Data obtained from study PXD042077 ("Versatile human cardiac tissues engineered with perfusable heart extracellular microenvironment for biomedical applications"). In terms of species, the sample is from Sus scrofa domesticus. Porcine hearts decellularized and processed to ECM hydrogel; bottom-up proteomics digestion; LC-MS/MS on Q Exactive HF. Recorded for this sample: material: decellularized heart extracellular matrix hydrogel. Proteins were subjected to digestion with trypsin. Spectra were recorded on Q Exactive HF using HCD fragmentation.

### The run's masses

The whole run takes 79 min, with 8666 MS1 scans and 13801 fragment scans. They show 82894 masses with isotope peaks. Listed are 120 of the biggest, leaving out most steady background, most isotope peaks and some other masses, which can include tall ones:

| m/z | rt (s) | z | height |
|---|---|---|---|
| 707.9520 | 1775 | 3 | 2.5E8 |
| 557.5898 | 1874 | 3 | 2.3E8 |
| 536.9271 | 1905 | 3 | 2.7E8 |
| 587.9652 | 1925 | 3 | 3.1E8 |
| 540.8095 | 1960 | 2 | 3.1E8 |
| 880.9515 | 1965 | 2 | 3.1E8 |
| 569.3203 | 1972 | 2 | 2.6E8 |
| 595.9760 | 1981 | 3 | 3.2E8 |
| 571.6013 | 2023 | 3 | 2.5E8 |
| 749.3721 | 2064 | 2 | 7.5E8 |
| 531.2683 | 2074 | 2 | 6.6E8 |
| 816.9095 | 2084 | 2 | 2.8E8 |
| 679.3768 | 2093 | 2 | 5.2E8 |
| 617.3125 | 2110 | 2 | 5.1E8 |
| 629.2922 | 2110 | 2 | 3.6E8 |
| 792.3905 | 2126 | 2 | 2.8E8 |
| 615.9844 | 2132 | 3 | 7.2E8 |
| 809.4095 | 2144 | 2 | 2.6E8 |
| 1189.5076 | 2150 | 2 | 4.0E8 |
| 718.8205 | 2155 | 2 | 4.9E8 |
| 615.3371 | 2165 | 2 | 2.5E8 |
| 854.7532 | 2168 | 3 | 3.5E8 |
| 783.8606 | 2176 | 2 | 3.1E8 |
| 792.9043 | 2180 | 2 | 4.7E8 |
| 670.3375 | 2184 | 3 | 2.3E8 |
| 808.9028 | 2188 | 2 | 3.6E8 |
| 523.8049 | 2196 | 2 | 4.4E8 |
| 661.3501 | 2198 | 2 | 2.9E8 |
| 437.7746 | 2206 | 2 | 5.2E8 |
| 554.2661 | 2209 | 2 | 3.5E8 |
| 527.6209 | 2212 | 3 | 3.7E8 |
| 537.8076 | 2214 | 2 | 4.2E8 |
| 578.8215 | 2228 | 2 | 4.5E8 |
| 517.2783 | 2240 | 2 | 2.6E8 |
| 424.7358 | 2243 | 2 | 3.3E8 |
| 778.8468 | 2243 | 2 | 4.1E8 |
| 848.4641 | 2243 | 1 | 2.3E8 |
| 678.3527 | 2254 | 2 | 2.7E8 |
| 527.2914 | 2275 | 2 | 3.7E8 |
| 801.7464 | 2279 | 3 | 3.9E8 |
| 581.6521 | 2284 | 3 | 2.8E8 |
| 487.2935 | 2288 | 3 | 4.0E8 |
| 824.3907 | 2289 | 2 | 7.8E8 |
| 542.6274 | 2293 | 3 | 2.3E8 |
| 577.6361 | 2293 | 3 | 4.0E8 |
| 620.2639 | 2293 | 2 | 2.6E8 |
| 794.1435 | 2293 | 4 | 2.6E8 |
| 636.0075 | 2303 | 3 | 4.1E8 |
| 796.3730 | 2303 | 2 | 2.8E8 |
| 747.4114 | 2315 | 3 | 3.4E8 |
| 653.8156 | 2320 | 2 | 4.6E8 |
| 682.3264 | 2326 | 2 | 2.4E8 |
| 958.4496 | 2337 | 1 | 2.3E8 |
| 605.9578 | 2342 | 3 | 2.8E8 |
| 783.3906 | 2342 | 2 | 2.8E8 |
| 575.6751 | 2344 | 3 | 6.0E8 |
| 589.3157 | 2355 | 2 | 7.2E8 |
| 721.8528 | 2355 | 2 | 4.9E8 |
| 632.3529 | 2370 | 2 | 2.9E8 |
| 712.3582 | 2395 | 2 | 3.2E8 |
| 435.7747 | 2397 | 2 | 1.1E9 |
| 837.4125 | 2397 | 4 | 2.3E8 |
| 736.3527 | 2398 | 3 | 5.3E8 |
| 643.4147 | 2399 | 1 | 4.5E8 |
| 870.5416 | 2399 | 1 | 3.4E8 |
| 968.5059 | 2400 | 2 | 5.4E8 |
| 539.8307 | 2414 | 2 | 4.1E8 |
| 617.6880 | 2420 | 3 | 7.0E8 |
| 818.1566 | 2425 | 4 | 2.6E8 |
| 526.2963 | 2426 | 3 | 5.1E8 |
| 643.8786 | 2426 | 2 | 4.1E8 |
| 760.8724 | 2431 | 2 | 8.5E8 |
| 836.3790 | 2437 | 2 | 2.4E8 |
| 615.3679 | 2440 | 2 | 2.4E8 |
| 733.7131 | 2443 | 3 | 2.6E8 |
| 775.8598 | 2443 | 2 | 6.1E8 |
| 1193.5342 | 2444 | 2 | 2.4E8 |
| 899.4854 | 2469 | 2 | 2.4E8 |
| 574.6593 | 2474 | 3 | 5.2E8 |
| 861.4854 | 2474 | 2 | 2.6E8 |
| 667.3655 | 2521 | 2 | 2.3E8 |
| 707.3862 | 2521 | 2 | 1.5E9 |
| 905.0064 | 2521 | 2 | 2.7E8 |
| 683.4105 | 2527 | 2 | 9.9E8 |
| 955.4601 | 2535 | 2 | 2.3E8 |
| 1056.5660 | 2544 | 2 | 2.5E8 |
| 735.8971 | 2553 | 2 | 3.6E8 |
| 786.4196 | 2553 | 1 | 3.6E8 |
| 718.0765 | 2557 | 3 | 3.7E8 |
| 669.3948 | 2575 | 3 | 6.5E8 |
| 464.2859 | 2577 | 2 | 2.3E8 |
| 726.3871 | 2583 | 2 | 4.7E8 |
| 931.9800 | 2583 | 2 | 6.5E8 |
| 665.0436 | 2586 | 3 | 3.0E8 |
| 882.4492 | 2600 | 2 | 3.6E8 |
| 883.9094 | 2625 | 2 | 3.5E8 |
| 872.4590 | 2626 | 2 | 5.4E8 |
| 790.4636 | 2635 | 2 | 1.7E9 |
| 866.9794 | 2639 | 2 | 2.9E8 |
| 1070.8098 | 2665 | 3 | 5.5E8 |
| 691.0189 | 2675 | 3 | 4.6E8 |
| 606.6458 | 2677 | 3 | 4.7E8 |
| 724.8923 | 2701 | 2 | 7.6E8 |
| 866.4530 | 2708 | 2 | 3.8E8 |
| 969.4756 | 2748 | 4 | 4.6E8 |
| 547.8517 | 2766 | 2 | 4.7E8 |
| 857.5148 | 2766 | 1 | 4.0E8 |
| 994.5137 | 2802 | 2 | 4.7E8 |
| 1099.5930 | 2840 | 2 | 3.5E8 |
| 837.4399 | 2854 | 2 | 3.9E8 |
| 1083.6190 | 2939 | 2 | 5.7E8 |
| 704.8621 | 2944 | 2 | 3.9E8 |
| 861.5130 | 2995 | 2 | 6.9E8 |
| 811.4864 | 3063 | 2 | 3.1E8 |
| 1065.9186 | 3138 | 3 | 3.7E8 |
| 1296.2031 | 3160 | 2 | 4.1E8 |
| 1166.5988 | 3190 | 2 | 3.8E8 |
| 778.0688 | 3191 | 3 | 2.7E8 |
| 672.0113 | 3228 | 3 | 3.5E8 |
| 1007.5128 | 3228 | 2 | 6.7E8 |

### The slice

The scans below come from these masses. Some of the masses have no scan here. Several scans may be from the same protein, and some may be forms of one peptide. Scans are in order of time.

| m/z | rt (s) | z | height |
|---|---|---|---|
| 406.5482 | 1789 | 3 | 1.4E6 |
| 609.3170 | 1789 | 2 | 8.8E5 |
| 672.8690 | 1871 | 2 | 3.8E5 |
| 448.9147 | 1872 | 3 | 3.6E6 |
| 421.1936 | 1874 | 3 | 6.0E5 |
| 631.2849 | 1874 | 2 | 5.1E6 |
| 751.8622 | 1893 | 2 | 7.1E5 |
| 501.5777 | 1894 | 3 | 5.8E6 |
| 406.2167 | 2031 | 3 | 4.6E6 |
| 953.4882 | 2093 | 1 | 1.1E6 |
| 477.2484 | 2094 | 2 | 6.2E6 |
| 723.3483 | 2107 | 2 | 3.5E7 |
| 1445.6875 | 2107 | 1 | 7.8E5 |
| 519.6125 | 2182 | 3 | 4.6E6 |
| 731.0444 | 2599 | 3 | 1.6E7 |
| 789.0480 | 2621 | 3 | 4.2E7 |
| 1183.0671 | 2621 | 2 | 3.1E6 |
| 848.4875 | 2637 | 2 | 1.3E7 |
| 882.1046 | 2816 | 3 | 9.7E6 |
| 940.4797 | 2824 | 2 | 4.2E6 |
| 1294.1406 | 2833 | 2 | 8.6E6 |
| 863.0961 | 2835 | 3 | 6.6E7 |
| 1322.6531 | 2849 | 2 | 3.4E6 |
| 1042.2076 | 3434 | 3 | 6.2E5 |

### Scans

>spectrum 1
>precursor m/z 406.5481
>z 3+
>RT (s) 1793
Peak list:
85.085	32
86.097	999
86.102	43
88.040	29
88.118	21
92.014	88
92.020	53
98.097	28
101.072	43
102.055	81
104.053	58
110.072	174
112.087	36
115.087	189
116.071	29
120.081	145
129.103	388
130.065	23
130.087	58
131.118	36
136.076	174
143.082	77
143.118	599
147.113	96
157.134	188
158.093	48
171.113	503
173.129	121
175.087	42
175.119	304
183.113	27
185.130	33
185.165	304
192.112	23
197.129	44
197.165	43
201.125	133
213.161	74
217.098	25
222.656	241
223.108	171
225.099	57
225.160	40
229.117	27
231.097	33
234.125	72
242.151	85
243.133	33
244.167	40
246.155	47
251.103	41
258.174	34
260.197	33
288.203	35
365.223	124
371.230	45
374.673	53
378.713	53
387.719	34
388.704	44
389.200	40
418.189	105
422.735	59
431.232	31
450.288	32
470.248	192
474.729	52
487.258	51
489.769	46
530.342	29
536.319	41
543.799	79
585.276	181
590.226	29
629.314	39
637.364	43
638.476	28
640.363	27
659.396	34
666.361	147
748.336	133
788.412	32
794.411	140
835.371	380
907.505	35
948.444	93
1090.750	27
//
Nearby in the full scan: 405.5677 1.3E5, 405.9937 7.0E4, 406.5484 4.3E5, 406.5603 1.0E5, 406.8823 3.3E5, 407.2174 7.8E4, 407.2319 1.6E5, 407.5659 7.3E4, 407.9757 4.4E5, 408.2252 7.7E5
Interpreted peaks: 175.119: y1 | 246.155: y2 | 192.112: y3^2 | 470.248: y4 | 585.276: y5 | 748.336: y6 | 374.673: y6^2 | 835.371: y7 | 418.189: y7^2 | 474.729: y8^2 | 171.113: b2 | 158.093: y1-17 | 143.118: a2 | 173.129: internal LS-28 | 183.113: internal LS-18 | 185.165: internal VL-28 | 201.125: internal LS | 213.161: internal VL | 223.108: internal SY-28 | 225.099: internal SH | 251.103: internal SY | 371.230: internal AVLS | 86.097: immonium L/I | 88.040: immonium D | 110.072: immonium H | 112.087: immonium R-17 | 136.076: immonium Y
Top hit: VAVLSYDSHAR
Assignment confidence: 0.99
Protein: Collagen type VI alpha 6 chain (COL6A6, A0A8D1BDC1)

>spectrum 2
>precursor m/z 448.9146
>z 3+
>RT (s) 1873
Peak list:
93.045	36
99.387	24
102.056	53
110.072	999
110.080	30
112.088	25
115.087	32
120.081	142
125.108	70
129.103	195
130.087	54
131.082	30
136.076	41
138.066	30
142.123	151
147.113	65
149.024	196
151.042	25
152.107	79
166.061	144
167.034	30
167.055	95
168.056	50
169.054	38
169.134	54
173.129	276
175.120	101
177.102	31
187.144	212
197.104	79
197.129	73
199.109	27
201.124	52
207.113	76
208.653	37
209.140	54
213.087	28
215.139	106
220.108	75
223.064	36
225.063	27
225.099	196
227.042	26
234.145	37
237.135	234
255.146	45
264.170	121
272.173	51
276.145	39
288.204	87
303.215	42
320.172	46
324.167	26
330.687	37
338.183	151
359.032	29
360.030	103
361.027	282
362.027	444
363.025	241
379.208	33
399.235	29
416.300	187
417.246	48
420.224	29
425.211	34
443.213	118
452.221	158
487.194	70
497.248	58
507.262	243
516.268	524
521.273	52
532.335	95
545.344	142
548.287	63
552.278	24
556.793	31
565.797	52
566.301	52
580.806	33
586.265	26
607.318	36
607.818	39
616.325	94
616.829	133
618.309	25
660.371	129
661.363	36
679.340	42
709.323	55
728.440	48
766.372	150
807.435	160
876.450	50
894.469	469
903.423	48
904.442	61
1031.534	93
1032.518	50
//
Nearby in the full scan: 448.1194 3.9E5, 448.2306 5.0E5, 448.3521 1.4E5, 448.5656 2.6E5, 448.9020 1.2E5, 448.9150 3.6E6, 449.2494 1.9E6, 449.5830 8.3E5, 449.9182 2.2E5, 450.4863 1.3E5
Interpreted peaks: 147.113: y1 | 303.215: y2 | 416.300: y3 | 208.653: y3^2 | 545.344: y4 | 660.371: y5 | 330.687: y5^2 | 807.435: y6 | 894.469: y7 | 1031.534: y8 | 516.268: y8^2 | 565.797: y9^2 | 616.325: y10^2 | 215.139: b2 | 129.103: y1-18 | 130.087: y1-17 | 264.170: y4-18^2 | 876.450: y7-18 | 507.262: y8-18^2 | 556.793: y9-18^2 | 607.318: y10-18^2 | 607.818: y10-17^2 | 197.129: b2-18 | 187.144: a2 | 173.129: internal TV-28 | 197.104: internal HS-28 | 201.124: internal TV | 209.140: internal VH-28 | 225.099: internal HS | 237.135: internal VH | 320.172: internal TVH-18 | 324.167: internal VHS | 338.183: internal TVH | 399.235: internal ELR | 425.211: internal TVHS | 487.194: internal HSFD | 102.056: immonium E | 110.072: immonium H | 112.088: immonium R-17 | 120.081: immonium F | 566.301: y9^2 iso1 | 616.829: y10^2 iso1
Top hit: LTVHSFDELRK
Assignment confidence: 0.99
Protein: Collagen type VI alpha 6 chain (COL6A6, A0A8D1BDC1)

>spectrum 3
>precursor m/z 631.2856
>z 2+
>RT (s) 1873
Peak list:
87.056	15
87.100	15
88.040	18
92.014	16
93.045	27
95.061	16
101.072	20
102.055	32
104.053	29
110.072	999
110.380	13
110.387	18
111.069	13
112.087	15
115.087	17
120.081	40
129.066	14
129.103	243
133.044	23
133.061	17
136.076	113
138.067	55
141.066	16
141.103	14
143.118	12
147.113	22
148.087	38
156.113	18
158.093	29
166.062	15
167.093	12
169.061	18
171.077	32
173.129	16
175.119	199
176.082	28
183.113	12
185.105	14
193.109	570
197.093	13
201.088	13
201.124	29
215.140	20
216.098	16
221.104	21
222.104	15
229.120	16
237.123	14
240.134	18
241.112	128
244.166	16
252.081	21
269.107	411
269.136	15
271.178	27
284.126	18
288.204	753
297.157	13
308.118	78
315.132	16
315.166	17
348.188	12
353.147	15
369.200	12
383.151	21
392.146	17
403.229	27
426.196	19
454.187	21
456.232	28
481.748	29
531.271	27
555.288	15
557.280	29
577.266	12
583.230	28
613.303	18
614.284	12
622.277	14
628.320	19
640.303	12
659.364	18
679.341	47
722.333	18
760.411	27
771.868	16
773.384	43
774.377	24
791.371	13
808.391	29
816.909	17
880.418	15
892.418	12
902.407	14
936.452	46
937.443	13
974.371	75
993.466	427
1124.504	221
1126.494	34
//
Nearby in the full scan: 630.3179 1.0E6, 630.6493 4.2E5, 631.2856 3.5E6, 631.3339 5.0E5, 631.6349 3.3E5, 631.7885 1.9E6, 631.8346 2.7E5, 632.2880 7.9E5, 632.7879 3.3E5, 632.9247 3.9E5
Interpreted peaks: 175.119: y1 | 288.204: y2 | 403.229: y3 | 679.341: y5 | 808.391: y6 | 936.452: y8 | 993.466: y9 | 1124.504: y10 | 269.107: b2 | 383.151: b4 | 454.187: b5 | 583.230: b6 | 974.371: b9 | 158.093: y1-17 | 271.178: y2-17 | 308.118: b3-18 | 241.112: a2 | 426.196: a5 | 622.277: p-18^2 | 101.072: internal GA-28 | 129.066: internal GA | 201.088: internal AE | 201.124: internal DI-28 | 229.120: internal DI | 315.132: internal GGAE | 392.146: internal FED | 88.040: immonium D | 102.055: immonium E | 104.053: immonium M | 110.072: immonium H | 112.087: immonium R-17 | 120.081: immonium F
Top hit: HMGGAEFEDIR
Assignment confidence: 0.99
Protein: Collagen type VI alpha 6 chain (COL6A6, A0A8D1BDC1)

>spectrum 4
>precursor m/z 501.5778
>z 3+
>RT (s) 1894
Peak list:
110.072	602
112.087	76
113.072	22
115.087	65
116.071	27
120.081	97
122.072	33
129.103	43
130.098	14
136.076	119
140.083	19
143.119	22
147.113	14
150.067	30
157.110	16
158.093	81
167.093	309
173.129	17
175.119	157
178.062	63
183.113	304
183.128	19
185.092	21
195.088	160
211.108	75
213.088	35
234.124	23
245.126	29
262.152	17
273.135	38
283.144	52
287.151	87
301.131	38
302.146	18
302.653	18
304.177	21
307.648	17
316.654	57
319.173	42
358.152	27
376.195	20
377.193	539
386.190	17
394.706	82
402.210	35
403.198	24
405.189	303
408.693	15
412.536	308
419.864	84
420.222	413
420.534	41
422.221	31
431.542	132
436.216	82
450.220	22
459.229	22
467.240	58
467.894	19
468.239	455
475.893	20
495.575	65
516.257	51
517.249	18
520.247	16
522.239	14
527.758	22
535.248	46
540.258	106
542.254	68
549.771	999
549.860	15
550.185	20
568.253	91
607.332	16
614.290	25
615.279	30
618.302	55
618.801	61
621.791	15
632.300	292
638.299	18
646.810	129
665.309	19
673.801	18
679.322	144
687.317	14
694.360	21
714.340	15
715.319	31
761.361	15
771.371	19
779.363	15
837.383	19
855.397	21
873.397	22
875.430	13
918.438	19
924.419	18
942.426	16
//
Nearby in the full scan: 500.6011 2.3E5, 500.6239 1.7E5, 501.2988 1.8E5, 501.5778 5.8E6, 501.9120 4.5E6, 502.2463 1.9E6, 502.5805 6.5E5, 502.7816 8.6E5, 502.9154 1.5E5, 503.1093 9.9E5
Interpreted peaks: 175.119: y1 | 262.152: y2 | 319.173: y3 | 420.222: y4 | 535.248: y5 | 632.300: y6 | 316.654: y6^2 | 394.706: y7^2 | 468.239: y8^2 | 549.771: y9^2 | 618.302: y10^2 | 412.536: y10^3 | 646.810: y11^2 | 431.542: y11^3 | 211.108: b2 | 405.189: b4 | 568.253: b5 | 715.319: b6 | 436.216: b7^2 | 542.254: b9^2 | 157.110: y1-18 | 158.093: y1-17 | 245.126: y2-17 | 302.146: y3-17 | 402.210: y4-18 | 403.198: y4-17 | 614.290: y6-18 | 615.279: y6-17 | 307.648: y6-18^2 | 771.371: y7-17 | 386.190: y7-17^2 | 918.438: y8-17 | 459.229: y8-18^2 | 638.299: y11-17^2 | 183.113: a2 | 377.193: a4 | 540.258: a5 | 495.575: p-18^3 | 167.093: internal GH-28 | 185.092: internal PD-28 | 195.088: internal GH | 213.088: internal PD | 273.135: internal HY-28 | 301.131: internal HY | 304.177: internal FR | 358.152: internal GHY | 467.240: internal YFR | 516.257: internal FRPD | 110.072: immonium H | 112.087: immonium R-17 | 120.081: immonium F | 136.076: immonium Y | 618.801: y10^2 iso1
Top hit: [Gln->pyro-Glu]-QVGHYFRPDTGSR
Assignment confidence: 0.99
Protein: Collagen type VI alpha 6 chain (COL6A6, A0A8D1BDC1)

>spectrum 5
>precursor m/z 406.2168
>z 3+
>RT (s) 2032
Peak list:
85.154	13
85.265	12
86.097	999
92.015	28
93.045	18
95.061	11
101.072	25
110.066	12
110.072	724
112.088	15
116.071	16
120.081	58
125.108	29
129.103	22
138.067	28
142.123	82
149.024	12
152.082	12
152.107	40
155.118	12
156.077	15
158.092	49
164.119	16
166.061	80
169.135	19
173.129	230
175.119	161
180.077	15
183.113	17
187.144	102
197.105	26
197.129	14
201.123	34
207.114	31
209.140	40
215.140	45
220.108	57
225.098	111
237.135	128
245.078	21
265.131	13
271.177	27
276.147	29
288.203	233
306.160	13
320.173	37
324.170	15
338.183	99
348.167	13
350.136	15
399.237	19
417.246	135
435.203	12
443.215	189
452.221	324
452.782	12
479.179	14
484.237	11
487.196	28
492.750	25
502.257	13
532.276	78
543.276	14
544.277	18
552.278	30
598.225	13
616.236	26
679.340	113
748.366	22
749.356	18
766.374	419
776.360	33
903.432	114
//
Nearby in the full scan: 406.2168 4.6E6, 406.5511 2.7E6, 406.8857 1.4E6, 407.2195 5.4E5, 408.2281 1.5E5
Relative to scan 2, this peptide measures about 128.09 Da lighter. The peaks in common include that scan's b2. Moved by the same mass: scan 2's y2 to 175.119 (y1 here), y3 to 288.203 (y2 here), y4 to 417.246 (y3 here), y5 to 532.276 (y4 here), y6 to 679.340 (y5 here).
Interpreted peaks: 175.119: y1 | 288.203: y2 | 417.246: y3 | 532.276: y4 | 679.340: y5 | 766.374: y6 | 903.432: y7 | 452.221: y7^2 | 552.278: y9^2 | 215.140: b2 | 158.092: y1-17 | 271.177: y2-17 | 399.237: y3-18 | 748.366: y6-18 | 443.215: y7-18^2 | 492.750: y8-18^2 | 543.276: y9-18^2 | 197.129: b2-18 | 187.144: a2 | 173.129: internal TV-28 | 183.113: internal TV-18 | 197.105: internal HS-28 | 201.123: internal TV | 209.140: internal VH-28 | 225.098: internal HS | 237.135: internal VH | 245.078: internal DE | 320.173: internal TVH-18 | 324.170: internal VHS | 338.183: internal TVH | 350.136: internal SFD | 479.179: internal SFDE | 487.196: internal HSFD | 86.097: immonium L/I | 110.072: immonium H | 112.088: immonium R-17 | 120.081: immonium F
Top hit: LTVHSFDELR
Assignment confidence: 0.99
Protein: Collagen type VI alpha 6 chain (COL6A6, A0A8D1BDC1)

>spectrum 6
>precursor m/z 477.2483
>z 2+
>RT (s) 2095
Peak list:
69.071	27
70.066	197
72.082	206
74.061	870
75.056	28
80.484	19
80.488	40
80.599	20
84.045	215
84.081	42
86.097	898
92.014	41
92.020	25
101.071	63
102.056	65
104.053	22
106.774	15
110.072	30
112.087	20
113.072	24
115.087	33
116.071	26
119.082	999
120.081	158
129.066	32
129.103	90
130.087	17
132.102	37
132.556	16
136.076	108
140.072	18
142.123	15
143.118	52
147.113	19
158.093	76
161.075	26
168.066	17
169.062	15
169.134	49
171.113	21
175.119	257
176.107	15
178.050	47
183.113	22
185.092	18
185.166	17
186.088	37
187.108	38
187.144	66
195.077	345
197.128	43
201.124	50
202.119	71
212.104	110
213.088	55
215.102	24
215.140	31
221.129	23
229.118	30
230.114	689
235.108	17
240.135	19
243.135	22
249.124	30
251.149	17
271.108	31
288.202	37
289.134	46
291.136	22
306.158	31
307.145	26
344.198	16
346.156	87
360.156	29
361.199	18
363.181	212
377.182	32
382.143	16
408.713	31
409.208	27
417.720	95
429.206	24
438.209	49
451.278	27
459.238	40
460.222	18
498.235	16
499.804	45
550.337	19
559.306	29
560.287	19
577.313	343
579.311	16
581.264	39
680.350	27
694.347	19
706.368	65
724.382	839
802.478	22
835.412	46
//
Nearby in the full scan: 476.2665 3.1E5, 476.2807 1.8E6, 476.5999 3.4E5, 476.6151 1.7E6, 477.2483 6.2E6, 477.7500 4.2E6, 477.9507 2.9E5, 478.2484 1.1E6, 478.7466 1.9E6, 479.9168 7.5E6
Interpreted peaks: 175.119: y1 | 306.158: y2 | 363.181: y3 | 577.313: y5 | 724.382: y6 | 230.114: b2 | 377.182: b3 | 158.093: y1-17 | 289.134: y2-17 | 346.156: y3-17 | 459.238: y4-17 | 559.306: y5-18 | 560.287: y5-17 | 706.368: y6-18 | 835.412: y7-17 | 417.720: y7-18^2 | 212.104: b2-18 | 213.088: b2-17 | 360.156: b3-17 | 460.222: b4-18 | 74.061: a1 | 202.119: a2 | 143.118: internal LG-28 | 171.113: internal LG | 187.144: internal TL-28 | 197.128: internal TL-18 | 215.140: internal TL | 221.129: internal FT-28 | 249.124: internal FT | 84.045: immonium Q-17 | 86.097: immonium L/I | 101.071: immonium Q | 104.053: immonium M | 112.087: immonium R-17 | 120.081: immonium F
Top hit: TQFTLGMR
Assignment confidence: 0.99
Protein: Collagen type VI alpha 6 chain (COL6A6, A0A8D1BDC1)

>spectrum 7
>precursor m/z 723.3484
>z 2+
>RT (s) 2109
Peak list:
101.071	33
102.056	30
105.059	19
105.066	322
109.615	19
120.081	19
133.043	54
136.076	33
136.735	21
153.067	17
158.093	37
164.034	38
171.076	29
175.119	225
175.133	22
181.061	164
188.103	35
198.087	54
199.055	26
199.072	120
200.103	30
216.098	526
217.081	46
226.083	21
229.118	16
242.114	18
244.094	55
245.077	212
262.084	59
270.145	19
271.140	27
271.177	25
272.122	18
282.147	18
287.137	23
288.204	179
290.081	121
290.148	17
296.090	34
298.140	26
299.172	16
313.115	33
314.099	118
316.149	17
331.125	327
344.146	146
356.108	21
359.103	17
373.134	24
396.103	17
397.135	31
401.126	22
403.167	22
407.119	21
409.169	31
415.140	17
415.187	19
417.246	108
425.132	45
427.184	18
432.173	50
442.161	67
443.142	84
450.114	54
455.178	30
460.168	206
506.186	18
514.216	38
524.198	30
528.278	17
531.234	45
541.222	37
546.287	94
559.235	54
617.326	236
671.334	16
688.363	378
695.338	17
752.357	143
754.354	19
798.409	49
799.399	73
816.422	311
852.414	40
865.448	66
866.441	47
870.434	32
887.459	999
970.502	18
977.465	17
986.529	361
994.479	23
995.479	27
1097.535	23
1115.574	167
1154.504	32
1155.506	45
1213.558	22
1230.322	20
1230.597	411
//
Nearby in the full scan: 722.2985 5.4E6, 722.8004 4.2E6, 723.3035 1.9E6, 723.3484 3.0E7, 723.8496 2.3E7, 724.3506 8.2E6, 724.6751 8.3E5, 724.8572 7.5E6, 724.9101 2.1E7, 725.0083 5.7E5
Interpreted peaks: 175.119: y1 | 288.204: y2 | 417.246: y3 | 546.287: y4 | 617.326: y5 | 688.363: y6 | 816.422: y7 | 887.459: y8 | 986.529: y9 | 1115.574: y10 | 1230.597: y11 | 216.098: b2 | 331.125: b3 | 460.168: b4 | 559.235: b5 | 158.093: y1-17 | 271.177: y2-17 | 528.278: y4-18 | 671.334: y6-17 | 798.409: y7-18 | 799.399: y7-17 | 870.434: y8-17 | 198.087: b2-18 | 199.072: b2-17 | 313.115: b3-18 | 314.099: b3-17 | 442.161: b4-18 | 443.142: b4-17 | 541.222: b5-18 | 188.103: a2 | 432.173: a4 | 200.103: internal AQ | 217.081: internal DE-28 | 229.118: internal EV | 244.094: internal QD | 245.077: internal DE | 271.140: internal AQA | 272.122: internal AAE | 299.172: internal VAQ | 344.146: internal DEV | 373.134: internal QDE | 101.071: immonium Q | 102.056: immonium E
Top hit: SQDEVAQAAEELR
Assignment confidence: 0.99
Protein: Collagen type VI alpha 6 chain (COL6A6, A0A8D1BDC1)

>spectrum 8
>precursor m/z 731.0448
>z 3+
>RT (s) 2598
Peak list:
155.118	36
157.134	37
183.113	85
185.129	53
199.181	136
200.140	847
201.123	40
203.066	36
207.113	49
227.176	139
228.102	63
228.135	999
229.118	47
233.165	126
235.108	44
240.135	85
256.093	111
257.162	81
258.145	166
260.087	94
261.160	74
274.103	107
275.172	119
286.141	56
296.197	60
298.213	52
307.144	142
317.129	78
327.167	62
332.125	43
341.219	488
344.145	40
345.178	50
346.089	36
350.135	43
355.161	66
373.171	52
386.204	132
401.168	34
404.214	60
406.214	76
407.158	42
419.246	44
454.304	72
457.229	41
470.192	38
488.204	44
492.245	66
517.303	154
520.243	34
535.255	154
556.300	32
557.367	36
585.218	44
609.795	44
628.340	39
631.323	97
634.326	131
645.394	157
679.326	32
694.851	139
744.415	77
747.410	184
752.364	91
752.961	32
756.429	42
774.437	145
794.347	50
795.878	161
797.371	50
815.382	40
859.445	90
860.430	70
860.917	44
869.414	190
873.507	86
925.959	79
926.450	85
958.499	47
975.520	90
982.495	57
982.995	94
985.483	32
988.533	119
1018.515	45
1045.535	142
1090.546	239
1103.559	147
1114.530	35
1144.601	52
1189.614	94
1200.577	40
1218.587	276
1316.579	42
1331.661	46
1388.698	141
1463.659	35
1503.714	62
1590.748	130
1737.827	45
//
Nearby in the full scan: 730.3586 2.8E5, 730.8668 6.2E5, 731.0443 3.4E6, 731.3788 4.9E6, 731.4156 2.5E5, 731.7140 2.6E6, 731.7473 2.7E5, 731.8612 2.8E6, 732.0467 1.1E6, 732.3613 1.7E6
Interpreted peaks: 275.172: y2 | 404.214: y3 | 517.303: y4 | 645.394: y5 | 774.437: y6 | 873.507: y7 | 988.533: y8 | 1103.559: y9 | 1218.587: y10 | 609.795: y10^2 | 1331.661: y11 | 1388.698: y12 | 694.851: y12^2 | 1503.714: y13 | 752.364: y13^2 | 1590.748: y14 | 795.878: y14^2 | 1737.827: y15 | 869.414: y15^2 | 925.959: y16^2 | 982.495: y17^2 | 228.135: b2 | 341.219: b3 | 454.304: b4 | 257.162: y2-18 | 258.145: y2-17 | 386.204: y3-18 | 756.429: y6-18 | 1200.577: y10-18 | 200.140: a2 | 157.134: internal AL-28 | 185.129: internal AL | 199.181: internal LL-28 | 201.123: internal LD-28 | 203.066: internal SD | 207.113: internal FS-28 | 227.176: internal LL | 229.118: internal LD | 233.165: internal LF-28 | 235.108: internal FS | 260.087: internal SDG | 261.160: internal LF | 286.141: internal DGL | 298.213: internal ALL | 332.125: internal FSD-18 | 344.145: internal LDD | 346.089: internal DDD | 350.135: internal FSD | 373.171: internal SDGL | 401.168: internal DGLD | 407.158: internal FSDG | 982.995: y17^2 iso1
Top hit: [Carbamidomethyl]-VALLFSDGLDDDVEKLEQK
Assignment confidence: 0.65
Protein: Collagen type VI alpha 6 chain (COL6A6, A0A8D1BDC1), if the peptide is right

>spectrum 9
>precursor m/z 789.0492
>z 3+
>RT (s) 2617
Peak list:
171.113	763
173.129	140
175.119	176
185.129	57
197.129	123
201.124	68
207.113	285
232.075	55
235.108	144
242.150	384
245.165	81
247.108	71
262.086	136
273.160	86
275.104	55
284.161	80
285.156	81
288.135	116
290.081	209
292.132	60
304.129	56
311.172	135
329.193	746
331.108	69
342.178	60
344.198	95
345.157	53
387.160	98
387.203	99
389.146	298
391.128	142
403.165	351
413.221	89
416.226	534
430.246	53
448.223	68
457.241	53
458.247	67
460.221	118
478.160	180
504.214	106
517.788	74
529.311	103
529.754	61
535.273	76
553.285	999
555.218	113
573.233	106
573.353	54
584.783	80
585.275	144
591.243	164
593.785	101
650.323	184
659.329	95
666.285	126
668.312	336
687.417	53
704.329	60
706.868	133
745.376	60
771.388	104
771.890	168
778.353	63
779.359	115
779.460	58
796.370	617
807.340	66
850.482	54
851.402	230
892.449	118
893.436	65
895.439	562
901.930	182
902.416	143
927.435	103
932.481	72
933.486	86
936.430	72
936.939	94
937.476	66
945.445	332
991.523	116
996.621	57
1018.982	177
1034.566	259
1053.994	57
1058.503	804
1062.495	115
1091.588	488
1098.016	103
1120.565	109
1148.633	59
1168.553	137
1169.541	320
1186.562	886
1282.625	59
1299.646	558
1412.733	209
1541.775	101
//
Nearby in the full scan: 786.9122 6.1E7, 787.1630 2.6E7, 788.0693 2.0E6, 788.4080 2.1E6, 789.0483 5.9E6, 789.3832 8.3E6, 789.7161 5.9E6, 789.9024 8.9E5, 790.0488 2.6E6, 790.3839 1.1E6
Interpreted peaks: 175.119: y1 | 329.193: y3 | 416.226: y4 | 553.285: y5 | 668.312: y6 | 796.370: y7 | 895.439: y8 | 448.223: y8^2 | 1058.503: y9 | 529.754: y9^2 | 1186.562: y10 | 593.785: y10^2 | 1299.646: y11 | 650.323: y11^2 | 1412.733: y12 | 706.868: y12^2 | 1541.775: y13 | 771.388: y13^2 | 851.402: y14^2 | 901.930: y15^2 | 945.445: y16^2 | 1062.495: y18^2 | 1098.016: y19^2 | 171.113: b2 | 242.150: b3 | 1018.982: b18^2 | 535.273: y5-18 | 778.353: y7-18 | 1168.553: y10-18 | 1169.541: y10-17 | 584.783: y10-18^2 | 585.275: y10-17^2 | 1282.625: y11-17 | 936.939: y16-17^2 | 311.172: b4-18 | 185.129: internal LA | 207.113: internal SF-28 | 235.108: internal SF | 262.086: internal TC[Carbamidomethyl] | 290.081: internal C[Carbamidomethyl]E | 292.132: internal QY | 391.128: internal TC[Carbamidomethyl]E | 403.165: internal C[Carbamidomethyl]EL | 478.160: internal STC[Carbamidomethyl]E | 504.214: internal TC[Carbamidomethyl]EL | 771.890: y13^2 iso1
Top hit: GLASFSTC[Carbamidomethyl]ELIQYVQDHSPGR
Assignment confidence: 0.99
Protein: Collagen type VI alpha 6 chain (COL6A6, A0A8D1BDC1)

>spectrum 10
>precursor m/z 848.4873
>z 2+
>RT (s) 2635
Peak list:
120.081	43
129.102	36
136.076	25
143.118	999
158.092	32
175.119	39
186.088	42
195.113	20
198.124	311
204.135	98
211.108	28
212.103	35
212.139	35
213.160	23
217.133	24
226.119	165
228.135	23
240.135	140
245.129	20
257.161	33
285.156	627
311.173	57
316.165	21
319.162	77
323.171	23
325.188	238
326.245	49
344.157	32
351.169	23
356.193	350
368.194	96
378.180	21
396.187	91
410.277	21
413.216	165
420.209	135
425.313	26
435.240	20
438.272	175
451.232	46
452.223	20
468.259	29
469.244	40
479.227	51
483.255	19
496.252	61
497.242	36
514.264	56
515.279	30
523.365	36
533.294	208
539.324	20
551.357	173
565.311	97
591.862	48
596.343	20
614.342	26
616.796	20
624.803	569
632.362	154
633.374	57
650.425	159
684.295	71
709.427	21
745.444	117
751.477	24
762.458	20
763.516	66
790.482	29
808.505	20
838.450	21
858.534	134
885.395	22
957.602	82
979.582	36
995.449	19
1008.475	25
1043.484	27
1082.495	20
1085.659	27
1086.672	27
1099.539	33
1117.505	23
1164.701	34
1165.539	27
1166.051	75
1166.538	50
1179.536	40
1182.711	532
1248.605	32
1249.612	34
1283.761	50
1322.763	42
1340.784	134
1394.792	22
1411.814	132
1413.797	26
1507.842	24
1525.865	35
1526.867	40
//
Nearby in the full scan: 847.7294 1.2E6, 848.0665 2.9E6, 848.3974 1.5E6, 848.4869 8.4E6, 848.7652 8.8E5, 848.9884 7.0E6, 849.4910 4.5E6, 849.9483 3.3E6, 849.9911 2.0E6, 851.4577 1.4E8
Interpreted peaks: 204.135: y2 | 319.162: y3 | 420.209: y4 | 533.294: y5 | 632.362: y6 | 745.444: y7 | 858.534: y8 | 957.602: y9 | 1085.659: y10 | 1182.711: y11 | 591.862: y11^2 | 1283.761: y12 | 1340.784: y13 | 1411.814: y14 | 1525.865: y15 | 285.156: b2 | 356.193: b3 | 413.216: b4 | 514.264: b5 | 838.450: b8 | 129.102: y1-18 | 515.279: y5-18 | 1164.701: y11-18 | 633.374: y12-18^2 | 1322.763: y13-18 | 1394.792: y14-17 | 1507.842: y15-18 | 396.187: b4-17 | 496.252: b5-18 | 497.242: b5-17 | 143.118: a1 | 257.161: a2 | 158.092: internal NA-28 | 186.088: internal NA | 198.124: internal PQ-28 | 213.160: internal VL | 226.119: internal PQ | 228.135: internal QV | 325.188: internal PQV | 326.245: internal VLL | 344.157: internal NAGT | 425.313: internal VLLV | 438.272: internal PQVL | 551.357: internal PQVLL | 650.425: internal PQVLLV | 1526.867: y15 iso1
Top hit: [Carbamidomethyl]-INAGTPQVLLVLTDGK
Assignment confidence: 0.85
Protein: Collagen type VI alpha 6 chain (COL6A6, A0A8D1BDC1)

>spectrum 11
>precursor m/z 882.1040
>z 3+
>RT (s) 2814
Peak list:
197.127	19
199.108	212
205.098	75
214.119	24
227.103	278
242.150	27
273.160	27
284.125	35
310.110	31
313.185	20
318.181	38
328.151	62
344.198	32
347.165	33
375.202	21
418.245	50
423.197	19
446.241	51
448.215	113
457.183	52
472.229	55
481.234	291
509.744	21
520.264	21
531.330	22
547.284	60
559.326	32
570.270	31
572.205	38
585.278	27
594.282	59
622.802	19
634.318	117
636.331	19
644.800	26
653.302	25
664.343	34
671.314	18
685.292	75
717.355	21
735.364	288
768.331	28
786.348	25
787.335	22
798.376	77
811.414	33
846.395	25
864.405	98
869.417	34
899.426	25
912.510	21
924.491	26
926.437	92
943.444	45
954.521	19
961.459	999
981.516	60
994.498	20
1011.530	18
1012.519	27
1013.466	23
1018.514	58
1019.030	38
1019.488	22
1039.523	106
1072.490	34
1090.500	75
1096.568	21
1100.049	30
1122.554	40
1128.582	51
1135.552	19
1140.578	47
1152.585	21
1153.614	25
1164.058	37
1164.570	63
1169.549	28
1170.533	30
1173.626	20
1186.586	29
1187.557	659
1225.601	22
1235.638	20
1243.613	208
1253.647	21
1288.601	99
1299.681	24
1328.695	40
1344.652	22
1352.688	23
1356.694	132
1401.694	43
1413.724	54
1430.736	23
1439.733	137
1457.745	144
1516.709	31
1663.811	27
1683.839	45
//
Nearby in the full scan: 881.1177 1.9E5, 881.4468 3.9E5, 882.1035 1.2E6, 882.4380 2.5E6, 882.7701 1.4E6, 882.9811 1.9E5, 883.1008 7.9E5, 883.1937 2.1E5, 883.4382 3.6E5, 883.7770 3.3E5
Interpreted peaks: 347.165: y3 | 448.215: y4 | 547.284: y5 | 634.318: y6 | 735.364: y7 | 864.405: y8 | 961.459: y9 | 481.234: y9^2 | 1090.500: y10 | 1187.557: y11 | 594.282: y11^2 | 1288.601: y12 | 644.800: y12^2 | 1401.694: y13 | 1516.709: y14 | 1135.552: y20^2 | 1164.058: y21^2 | 205.098: b2 | 318.181: b3 | 375.202: b4 | 446.241: b5 | 559.326: b6 | 981.516: b9 | 1128.582: b10 | 1243.613: b11 | 1356.694: b12 | 1457.745: b13 | 1683.839: b15 | 717.355: y7-18 | 846.395: y8-18 | 943.444: y9-18 | 472.229: y9-18^2 | 1072.490: y10-18 | 1169.549: y11-18 | 1170.533: y11-17 | 585.278: y11-18^2 | 1225.601: b11-18 | 1439.733: b13-18 | 418.245: a5 | 531.330: a6 | 1328.695: a12 | 199.108: internal TP | 227.103: internal PE | 242.150: internal LGA | 328.151: internal TPE | 423.197: internal LDH[Carbamidomethyl] | 457.183: internal DH[Carbamidomethyl]F | 570.270: internal LDH[Carbamidomethyl]F | 1164.570: y21^2 iso1
Top hit: GFLGALLDH[Carbamidomethyl]FDITPEPETSVTGDR
Assignment confidence: 0.70
Protein: Collagen type VI alpha 6 chain (COL6A6, A0A8D1BDC1), if the peptide is right

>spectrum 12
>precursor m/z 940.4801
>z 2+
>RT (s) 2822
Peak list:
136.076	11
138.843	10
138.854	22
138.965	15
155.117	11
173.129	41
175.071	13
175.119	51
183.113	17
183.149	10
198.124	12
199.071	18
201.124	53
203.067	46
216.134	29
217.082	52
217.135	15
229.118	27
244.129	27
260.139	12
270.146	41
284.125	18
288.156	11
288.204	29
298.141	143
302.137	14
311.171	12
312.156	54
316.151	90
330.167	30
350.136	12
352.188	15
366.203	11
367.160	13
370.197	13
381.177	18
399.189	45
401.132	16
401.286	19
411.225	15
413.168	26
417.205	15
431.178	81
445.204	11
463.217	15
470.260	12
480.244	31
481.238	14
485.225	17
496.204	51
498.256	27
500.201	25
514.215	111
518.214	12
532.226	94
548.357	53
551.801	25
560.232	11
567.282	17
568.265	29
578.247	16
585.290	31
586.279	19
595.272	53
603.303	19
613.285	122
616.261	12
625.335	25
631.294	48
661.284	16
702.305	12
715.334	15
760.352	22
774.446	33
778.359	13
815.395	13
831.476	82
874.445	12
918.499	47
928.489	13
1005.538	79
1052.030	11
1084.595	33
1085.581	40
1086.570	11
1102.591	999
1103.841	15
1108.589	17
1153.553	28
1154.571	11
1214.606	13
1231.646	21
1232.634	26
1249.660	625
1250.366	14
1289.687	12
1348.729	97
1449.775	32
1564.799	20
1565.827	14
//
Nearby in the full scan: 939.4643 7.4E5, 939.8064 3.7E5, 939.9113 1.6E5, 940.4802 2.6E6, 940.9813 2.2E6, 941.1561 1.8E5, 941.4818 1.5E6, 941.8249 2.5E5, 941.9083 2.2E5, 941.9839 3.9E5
Interpreted peaks: 175.119: y1 | 288.204: y2 | 401.286: y3 | 548.357: y4 | 774.446: y6 | 831.476: y7 | 918.499: y8 | 1005.538: y9 | 1102.591: y10 | 551.801: y10^2 | 1249.660: y11 | 625.335: y11^2 | 1348.729: y12 | 1449.775: y13 | 1564.799: y14 | 203.067: b2 | 316.151: b3 | 431.178: b4 | 532.226: b5 | 631.294: b6 | 778.359: b7 | 1231.646: y11-18 | 1232.634: y11-17 | 874.445: y16-17^2 | 298.141: b3-18 | 413.168: b4-18 | 514.215: b5-18 | 613.285: b6-18 | 760.352: b7-18 | 175.071: a2 | 288.156: a3 | 603.303: a6 | 173.129: internal SL-28 | 183.113: internal SL-18 | 199.071: internal DT-18 | 201.124: internal SL | 217.082: internal DT | 229.118: internal LD | 284.125: internal GPE | 312.156: internal LDT-18 | 330.167: internal LDT | 463.217: internal DTVF
Top hit: DSLDTVFPSSGPEFILR
Assignment confidence: 0.99
Protein: Collagen alpha-1(I) chain (A0A8D0ZGU1)

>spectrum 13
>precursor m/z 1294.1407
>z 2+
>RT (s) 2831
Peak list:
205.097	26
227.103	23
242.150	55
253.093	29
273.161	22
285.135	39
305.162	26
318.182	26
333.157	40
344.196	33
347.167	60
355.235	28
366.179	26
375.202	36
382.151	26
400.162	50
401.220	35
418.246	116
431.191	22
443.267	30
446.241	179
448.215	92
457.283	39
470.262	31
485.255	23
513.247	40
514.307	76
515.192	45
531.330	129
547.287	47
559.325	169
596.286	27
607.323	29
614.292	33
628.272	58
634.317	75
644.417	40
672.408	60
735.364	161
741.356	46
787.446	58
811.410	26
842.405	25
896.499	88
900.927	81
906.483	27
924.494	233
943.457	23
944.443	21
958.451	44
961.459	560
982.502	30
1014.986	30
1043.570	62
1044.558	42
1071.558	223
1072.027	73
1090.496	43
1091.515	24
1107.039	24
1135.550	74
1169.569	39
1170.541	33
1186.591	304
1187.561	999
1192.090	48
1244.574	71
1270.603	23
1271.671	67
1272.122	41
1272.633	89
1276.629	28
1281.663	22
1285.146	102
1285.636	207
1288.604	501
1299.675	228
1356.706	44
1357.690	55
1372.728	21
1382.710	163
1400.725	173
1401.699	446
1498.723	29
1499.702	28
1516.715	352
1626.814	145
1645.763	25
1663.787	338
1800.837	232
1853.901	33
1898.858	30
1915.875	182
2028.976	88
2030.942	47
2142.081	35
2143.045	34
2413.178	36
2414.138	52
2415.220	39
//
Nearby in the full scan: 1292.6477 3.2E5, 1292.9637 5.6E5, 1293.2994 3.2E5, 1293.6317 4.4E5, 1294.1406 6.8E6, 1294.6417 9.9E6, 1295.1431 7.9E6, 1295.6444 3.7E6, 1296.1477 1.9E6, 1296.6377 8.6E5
Interpreted peaks: 347.167: y3 | 448.215: y4 | 547.287: y5 | 634.317: y6 | 735.364: y7 | 961.459: y9 | 1090.496: y10 | 1187.561: y11 | 1288.604: y12 | 1401.699: y13 | 1516.715: y14 | 1663.787: y15 | 1800.837: y16 | 900.927: y16^2 | 1915.875: y17 | 958.451: y17^2 | 2028.976: y18 | 1014.986: y18^2 | 1107.039: y20^2 | 1135.550: y21^2 | 1192.090: y22^2 | 205.097: b2 | 318.182: b3 | 375.202: b4 | 446.241: b5 | 559.325: b6 | 672.408: b7 | 787.446: b8 | 924.494: b9 | 1071.558: b10 | 1186.591: b11 | 1299.675: b12 | 1400.725: b13 | 1626.814: b15 | 2413.178: b23 | 431.191: y4-17 | 943.457: y9-18 | 944.443: y9-17 | 1170.541: y11-17 | 1270.603: y12-18 | 1498.723: y14-18 | 1499.702: y14-17 | 1645.763: y15-18 | 1898.858: y17-17 | 906.483: b9-18 | 1281.663: b12-18 | 1382.710: b13-18 | 418.246: a5 | 531.330: a6 | 644.417: a7 | 896.499: a9 | 1043.570: a10 | 1372.728: a13 | 1285.146: p-18^2 | 1285.636: p-17^2 | 227.103: internal PE | 242.150: internal LGA | 253.093: internal DH | 285.135: internal HF | 355.235: internal LGAL | 366.179: internal LDH | 400.162: internal DHF | 513.247: internal LDHF | 515.192: internal DHFD
Top hit: GFLGALLDHFDITPEPETSVTGDR
Assignment confidence: 0.99
Protein: Collagen type VI alpha 6 chain (COL6A6, A0A8D1BDC1)

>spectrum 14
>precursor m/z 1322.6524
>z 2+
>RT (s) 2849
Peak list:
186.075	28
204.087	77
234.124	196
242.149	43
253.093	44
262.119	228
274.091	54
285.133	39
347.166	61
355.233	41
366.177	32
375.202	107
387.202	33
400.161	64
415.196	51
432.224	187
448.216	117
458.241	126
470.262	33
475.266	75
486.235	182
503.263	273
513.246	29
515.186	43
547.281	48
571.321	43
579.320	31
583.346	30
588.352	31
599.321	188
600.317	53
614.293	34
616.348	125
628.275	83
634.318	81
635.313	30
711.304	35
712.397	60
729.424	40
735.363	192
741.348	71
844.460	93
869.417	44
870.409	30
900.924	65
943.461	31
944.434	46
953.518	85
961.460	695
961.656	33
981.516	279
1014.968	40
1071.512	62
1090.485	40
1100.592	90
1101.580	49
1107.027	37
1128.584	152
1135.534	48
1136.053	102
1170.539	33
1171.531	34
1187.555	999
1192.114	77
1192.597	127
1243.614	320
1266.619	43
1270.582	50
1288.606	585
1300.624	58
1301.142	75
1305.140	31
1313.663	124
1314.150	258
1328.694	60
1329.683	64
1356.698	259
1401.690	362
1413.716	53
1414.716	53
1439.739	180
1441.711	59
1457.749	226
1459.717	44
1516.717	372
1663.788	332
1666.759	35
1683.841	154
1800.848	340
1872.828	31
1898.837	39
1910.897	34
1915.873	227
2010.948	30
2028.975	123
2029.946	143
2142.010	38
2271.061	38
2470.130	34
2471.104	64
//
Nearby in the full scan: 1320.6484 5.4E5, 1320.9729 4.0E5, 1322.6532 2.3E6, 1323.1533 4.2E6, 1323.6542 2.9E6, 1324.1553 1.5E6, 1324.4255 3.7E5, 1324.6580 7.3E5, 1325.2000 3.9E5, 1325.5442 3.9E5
Against scan 13, this peptide measures about 57.02 Da heavier. Recurring here: scan 13's y16, y16^2, y17, y18, y18^2, y20^2, y21^2 and y22^2. Shifted by that mass: that scan's b2 to 262.119, b3 to 375.202, b4 to 432.224, b5 to 503.263, b6 to 616.348.
Interpreted peaks: 347.166: y3 | 448.216: y4 | 547.281: y5 | 634.318: y6 | 735.363: y7 | 961.460: y9 | 1090.485: y10 | 1187.555: y11 | 1288.606: y12 | 1401.690: y13 | 1516.717: y14 | 1663.788: y15 | 1800.848: y16 | 900.924: y16^2 | 1915.873: y17 | 2028.975: y18 | 1014.968: y18^2 | 2142.010: y19 | 1071.512: y19^2 | 1107.027: y20^2 | 1135.534: y21^2 | 1192.114: y22^2 | 262.119: b2 | 375.202: b3 | 432.224: b4 | 503.263: b5 | 616.348: b6 | 729.424: b7 | 844.460: b8 | 981.516: b9 | 1128.584: b10 | 1243.614: b11 | 1356.698: b12 | 1457.749: b13 | 1683.841: b15 | 943.461: y9-18 | 944.434: y9-17 | 1170.539: y11-17 | 1270.582: y12-18 | 1898.837: y17-17 | 1439.739: b13-18 | 234.124: a2 | 475.266: a5 | 588.352: a6 | 953.518: a9 | 1100.592: a10 | 1328.694: a12 | 1313.663: p-18^2 | 1314.150: p-17^2 | 242.149: internal LGA | 253.093: internal DH | 285.133: internal HF | 355.233: internal LGAL | 366.177: internal LDH | 400.161: internal DHF | 513.246: internal LDHF | 515.186: internal DHFD
Top hit: [Carbamidomethyl]-GFLGALLDHFDITPEPETSVTGDR
Assignment confidence: 0.50
Protein: Collagen type VI alpha 6 chain (COL6A6, A0A8D1BDC1), if the peptide is right

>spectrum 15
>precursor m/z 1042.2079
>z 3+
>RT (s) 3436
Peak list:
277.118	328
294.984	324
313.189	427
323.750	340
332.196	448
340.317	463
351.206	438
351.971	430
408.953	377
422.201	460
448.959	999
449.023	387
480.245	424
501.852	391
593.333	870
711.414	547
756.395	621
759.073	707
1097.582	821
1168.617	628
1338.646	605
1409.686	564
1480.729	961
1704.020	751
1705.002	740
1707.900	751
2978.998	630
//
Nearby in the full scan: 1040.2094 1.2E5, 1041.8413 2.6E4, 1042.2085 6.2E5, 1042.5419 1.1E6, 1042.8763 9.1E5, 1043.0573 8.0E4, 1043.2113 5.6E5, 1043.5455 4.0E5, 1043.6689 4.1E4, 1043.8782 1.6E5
Interpreted peaks: 351.206: y3 | 480.245: y4 | 593.333: y5 | 756.395: y6 | 1097.582: y9 | 1168.617: y10 | 711.414: b7
Top hit: EGLNALITVALDGATDSSDLADLLYIEFGK
Assignment confidence: 0.60
Protein: Collagen type VI alpha 6 chain (COL6A6, A0A8D1BDC1), if the peptide is right

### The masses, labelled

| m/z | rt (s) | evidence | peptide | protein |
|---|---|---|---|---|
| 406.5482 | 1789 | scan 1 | VAVLSYDSHAR | COL6A6 |
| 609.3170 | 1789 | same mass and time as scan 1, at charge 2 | VAVLSYDSHAR | COL6A6 |
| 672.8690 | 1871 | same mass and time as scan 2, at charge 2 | LTVHSFDELRK | COL6A6 |
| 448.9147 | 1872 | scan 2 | LTVHSFDELRK | COL6A6 |
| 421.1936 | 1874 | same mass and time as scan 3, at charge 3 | HMGGAEFEDIR | COL6A6 |
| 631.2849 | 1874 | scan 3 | HMGGAEFEDIR | COL6A6 |
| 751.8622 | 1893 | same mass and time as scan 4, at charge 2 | [Gln->pyro-Glu]-QVGHYFRPDTGSR | COL6A6 |
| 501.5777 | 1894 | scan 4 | [Gln->pyro-Glu]-QVGHYFRPDTGSR | COL6A6 |
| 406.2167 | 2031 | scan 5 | LTVHSFDELR | COL6A6 |
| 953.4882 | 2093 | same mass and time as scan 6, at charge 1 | TQFTLGMR | COL6A6 |
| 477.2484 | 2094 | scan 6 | TQFTLGMR | COL6A6 |
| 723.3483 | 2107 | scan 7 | SQDEVAQAAEELR | COL6A6 |
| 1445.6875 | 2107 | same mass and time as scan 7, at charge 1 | SQDEVAQAAEELR | COL6A6 |
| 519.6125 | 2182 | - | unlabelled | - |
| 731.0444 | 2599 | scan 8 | [Carbamidomethyl]-VALLFSDGLDDDVEKLEQK (uncertain) | COL6A6, if the peptide is right |
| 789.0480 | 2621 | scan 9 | GLASFSTC[Carbamidomethyl]ELIQYVQDHSPGR | COL6A6 |
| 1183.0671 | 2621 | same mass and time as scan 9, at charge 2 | GLASFSTC[Carbamidomethyl]ELIQYVQDHSPGR | COL6A6 |
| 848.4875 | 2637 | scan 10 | [Carbamidomethyl]-INAGTPQVLLVLTDGK | COL6A6 |
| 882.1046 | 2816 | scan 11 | GFLGALLDH[Carbamidomethyl]FDITPEPETSVTGDR (uncertain) | COL6A6, if the peptide is right |
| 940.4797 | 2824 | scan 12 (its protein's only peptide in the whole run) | DSLDTVFPSSGPEFILR | Collagen alpha-1(I) chain (A0A8D0ZGU1) (rests on one peptide) |
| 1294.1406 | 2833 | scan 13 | GFLGALLDHFDITPEPETSVTGDR | COL6A6 |
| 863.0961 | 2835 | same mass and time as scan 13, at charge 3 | GFLGALLDHFDITPEPETSVTGDR | COL6A6 |
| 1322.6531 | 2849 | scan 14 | [Carbamidomethyl]-GFLGALLDHFDITPEPETSVTGDR (uncertain) | COL6A6, if the peptide is right |
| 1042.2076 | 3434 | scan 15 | EGLNALITVALDGATDSSDLADLLYIEFGK (uncertain) | COL6A6, if the peptide is right |

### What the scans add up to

- Scans 1, 2, 3, 4, 5, 6, 7, 9, 10 and 13: 10 peptides of Collagen type VI alpha 6 chain (COL6A6, A0A8D1BDC1). These scans cover residues 1083-1124, 1154-1164, 1356-1363, 1723-1743, 1798-1808 and 1973-2007 of its 2268 residues. Scans 8, 11, 14 and 15 may belong here too.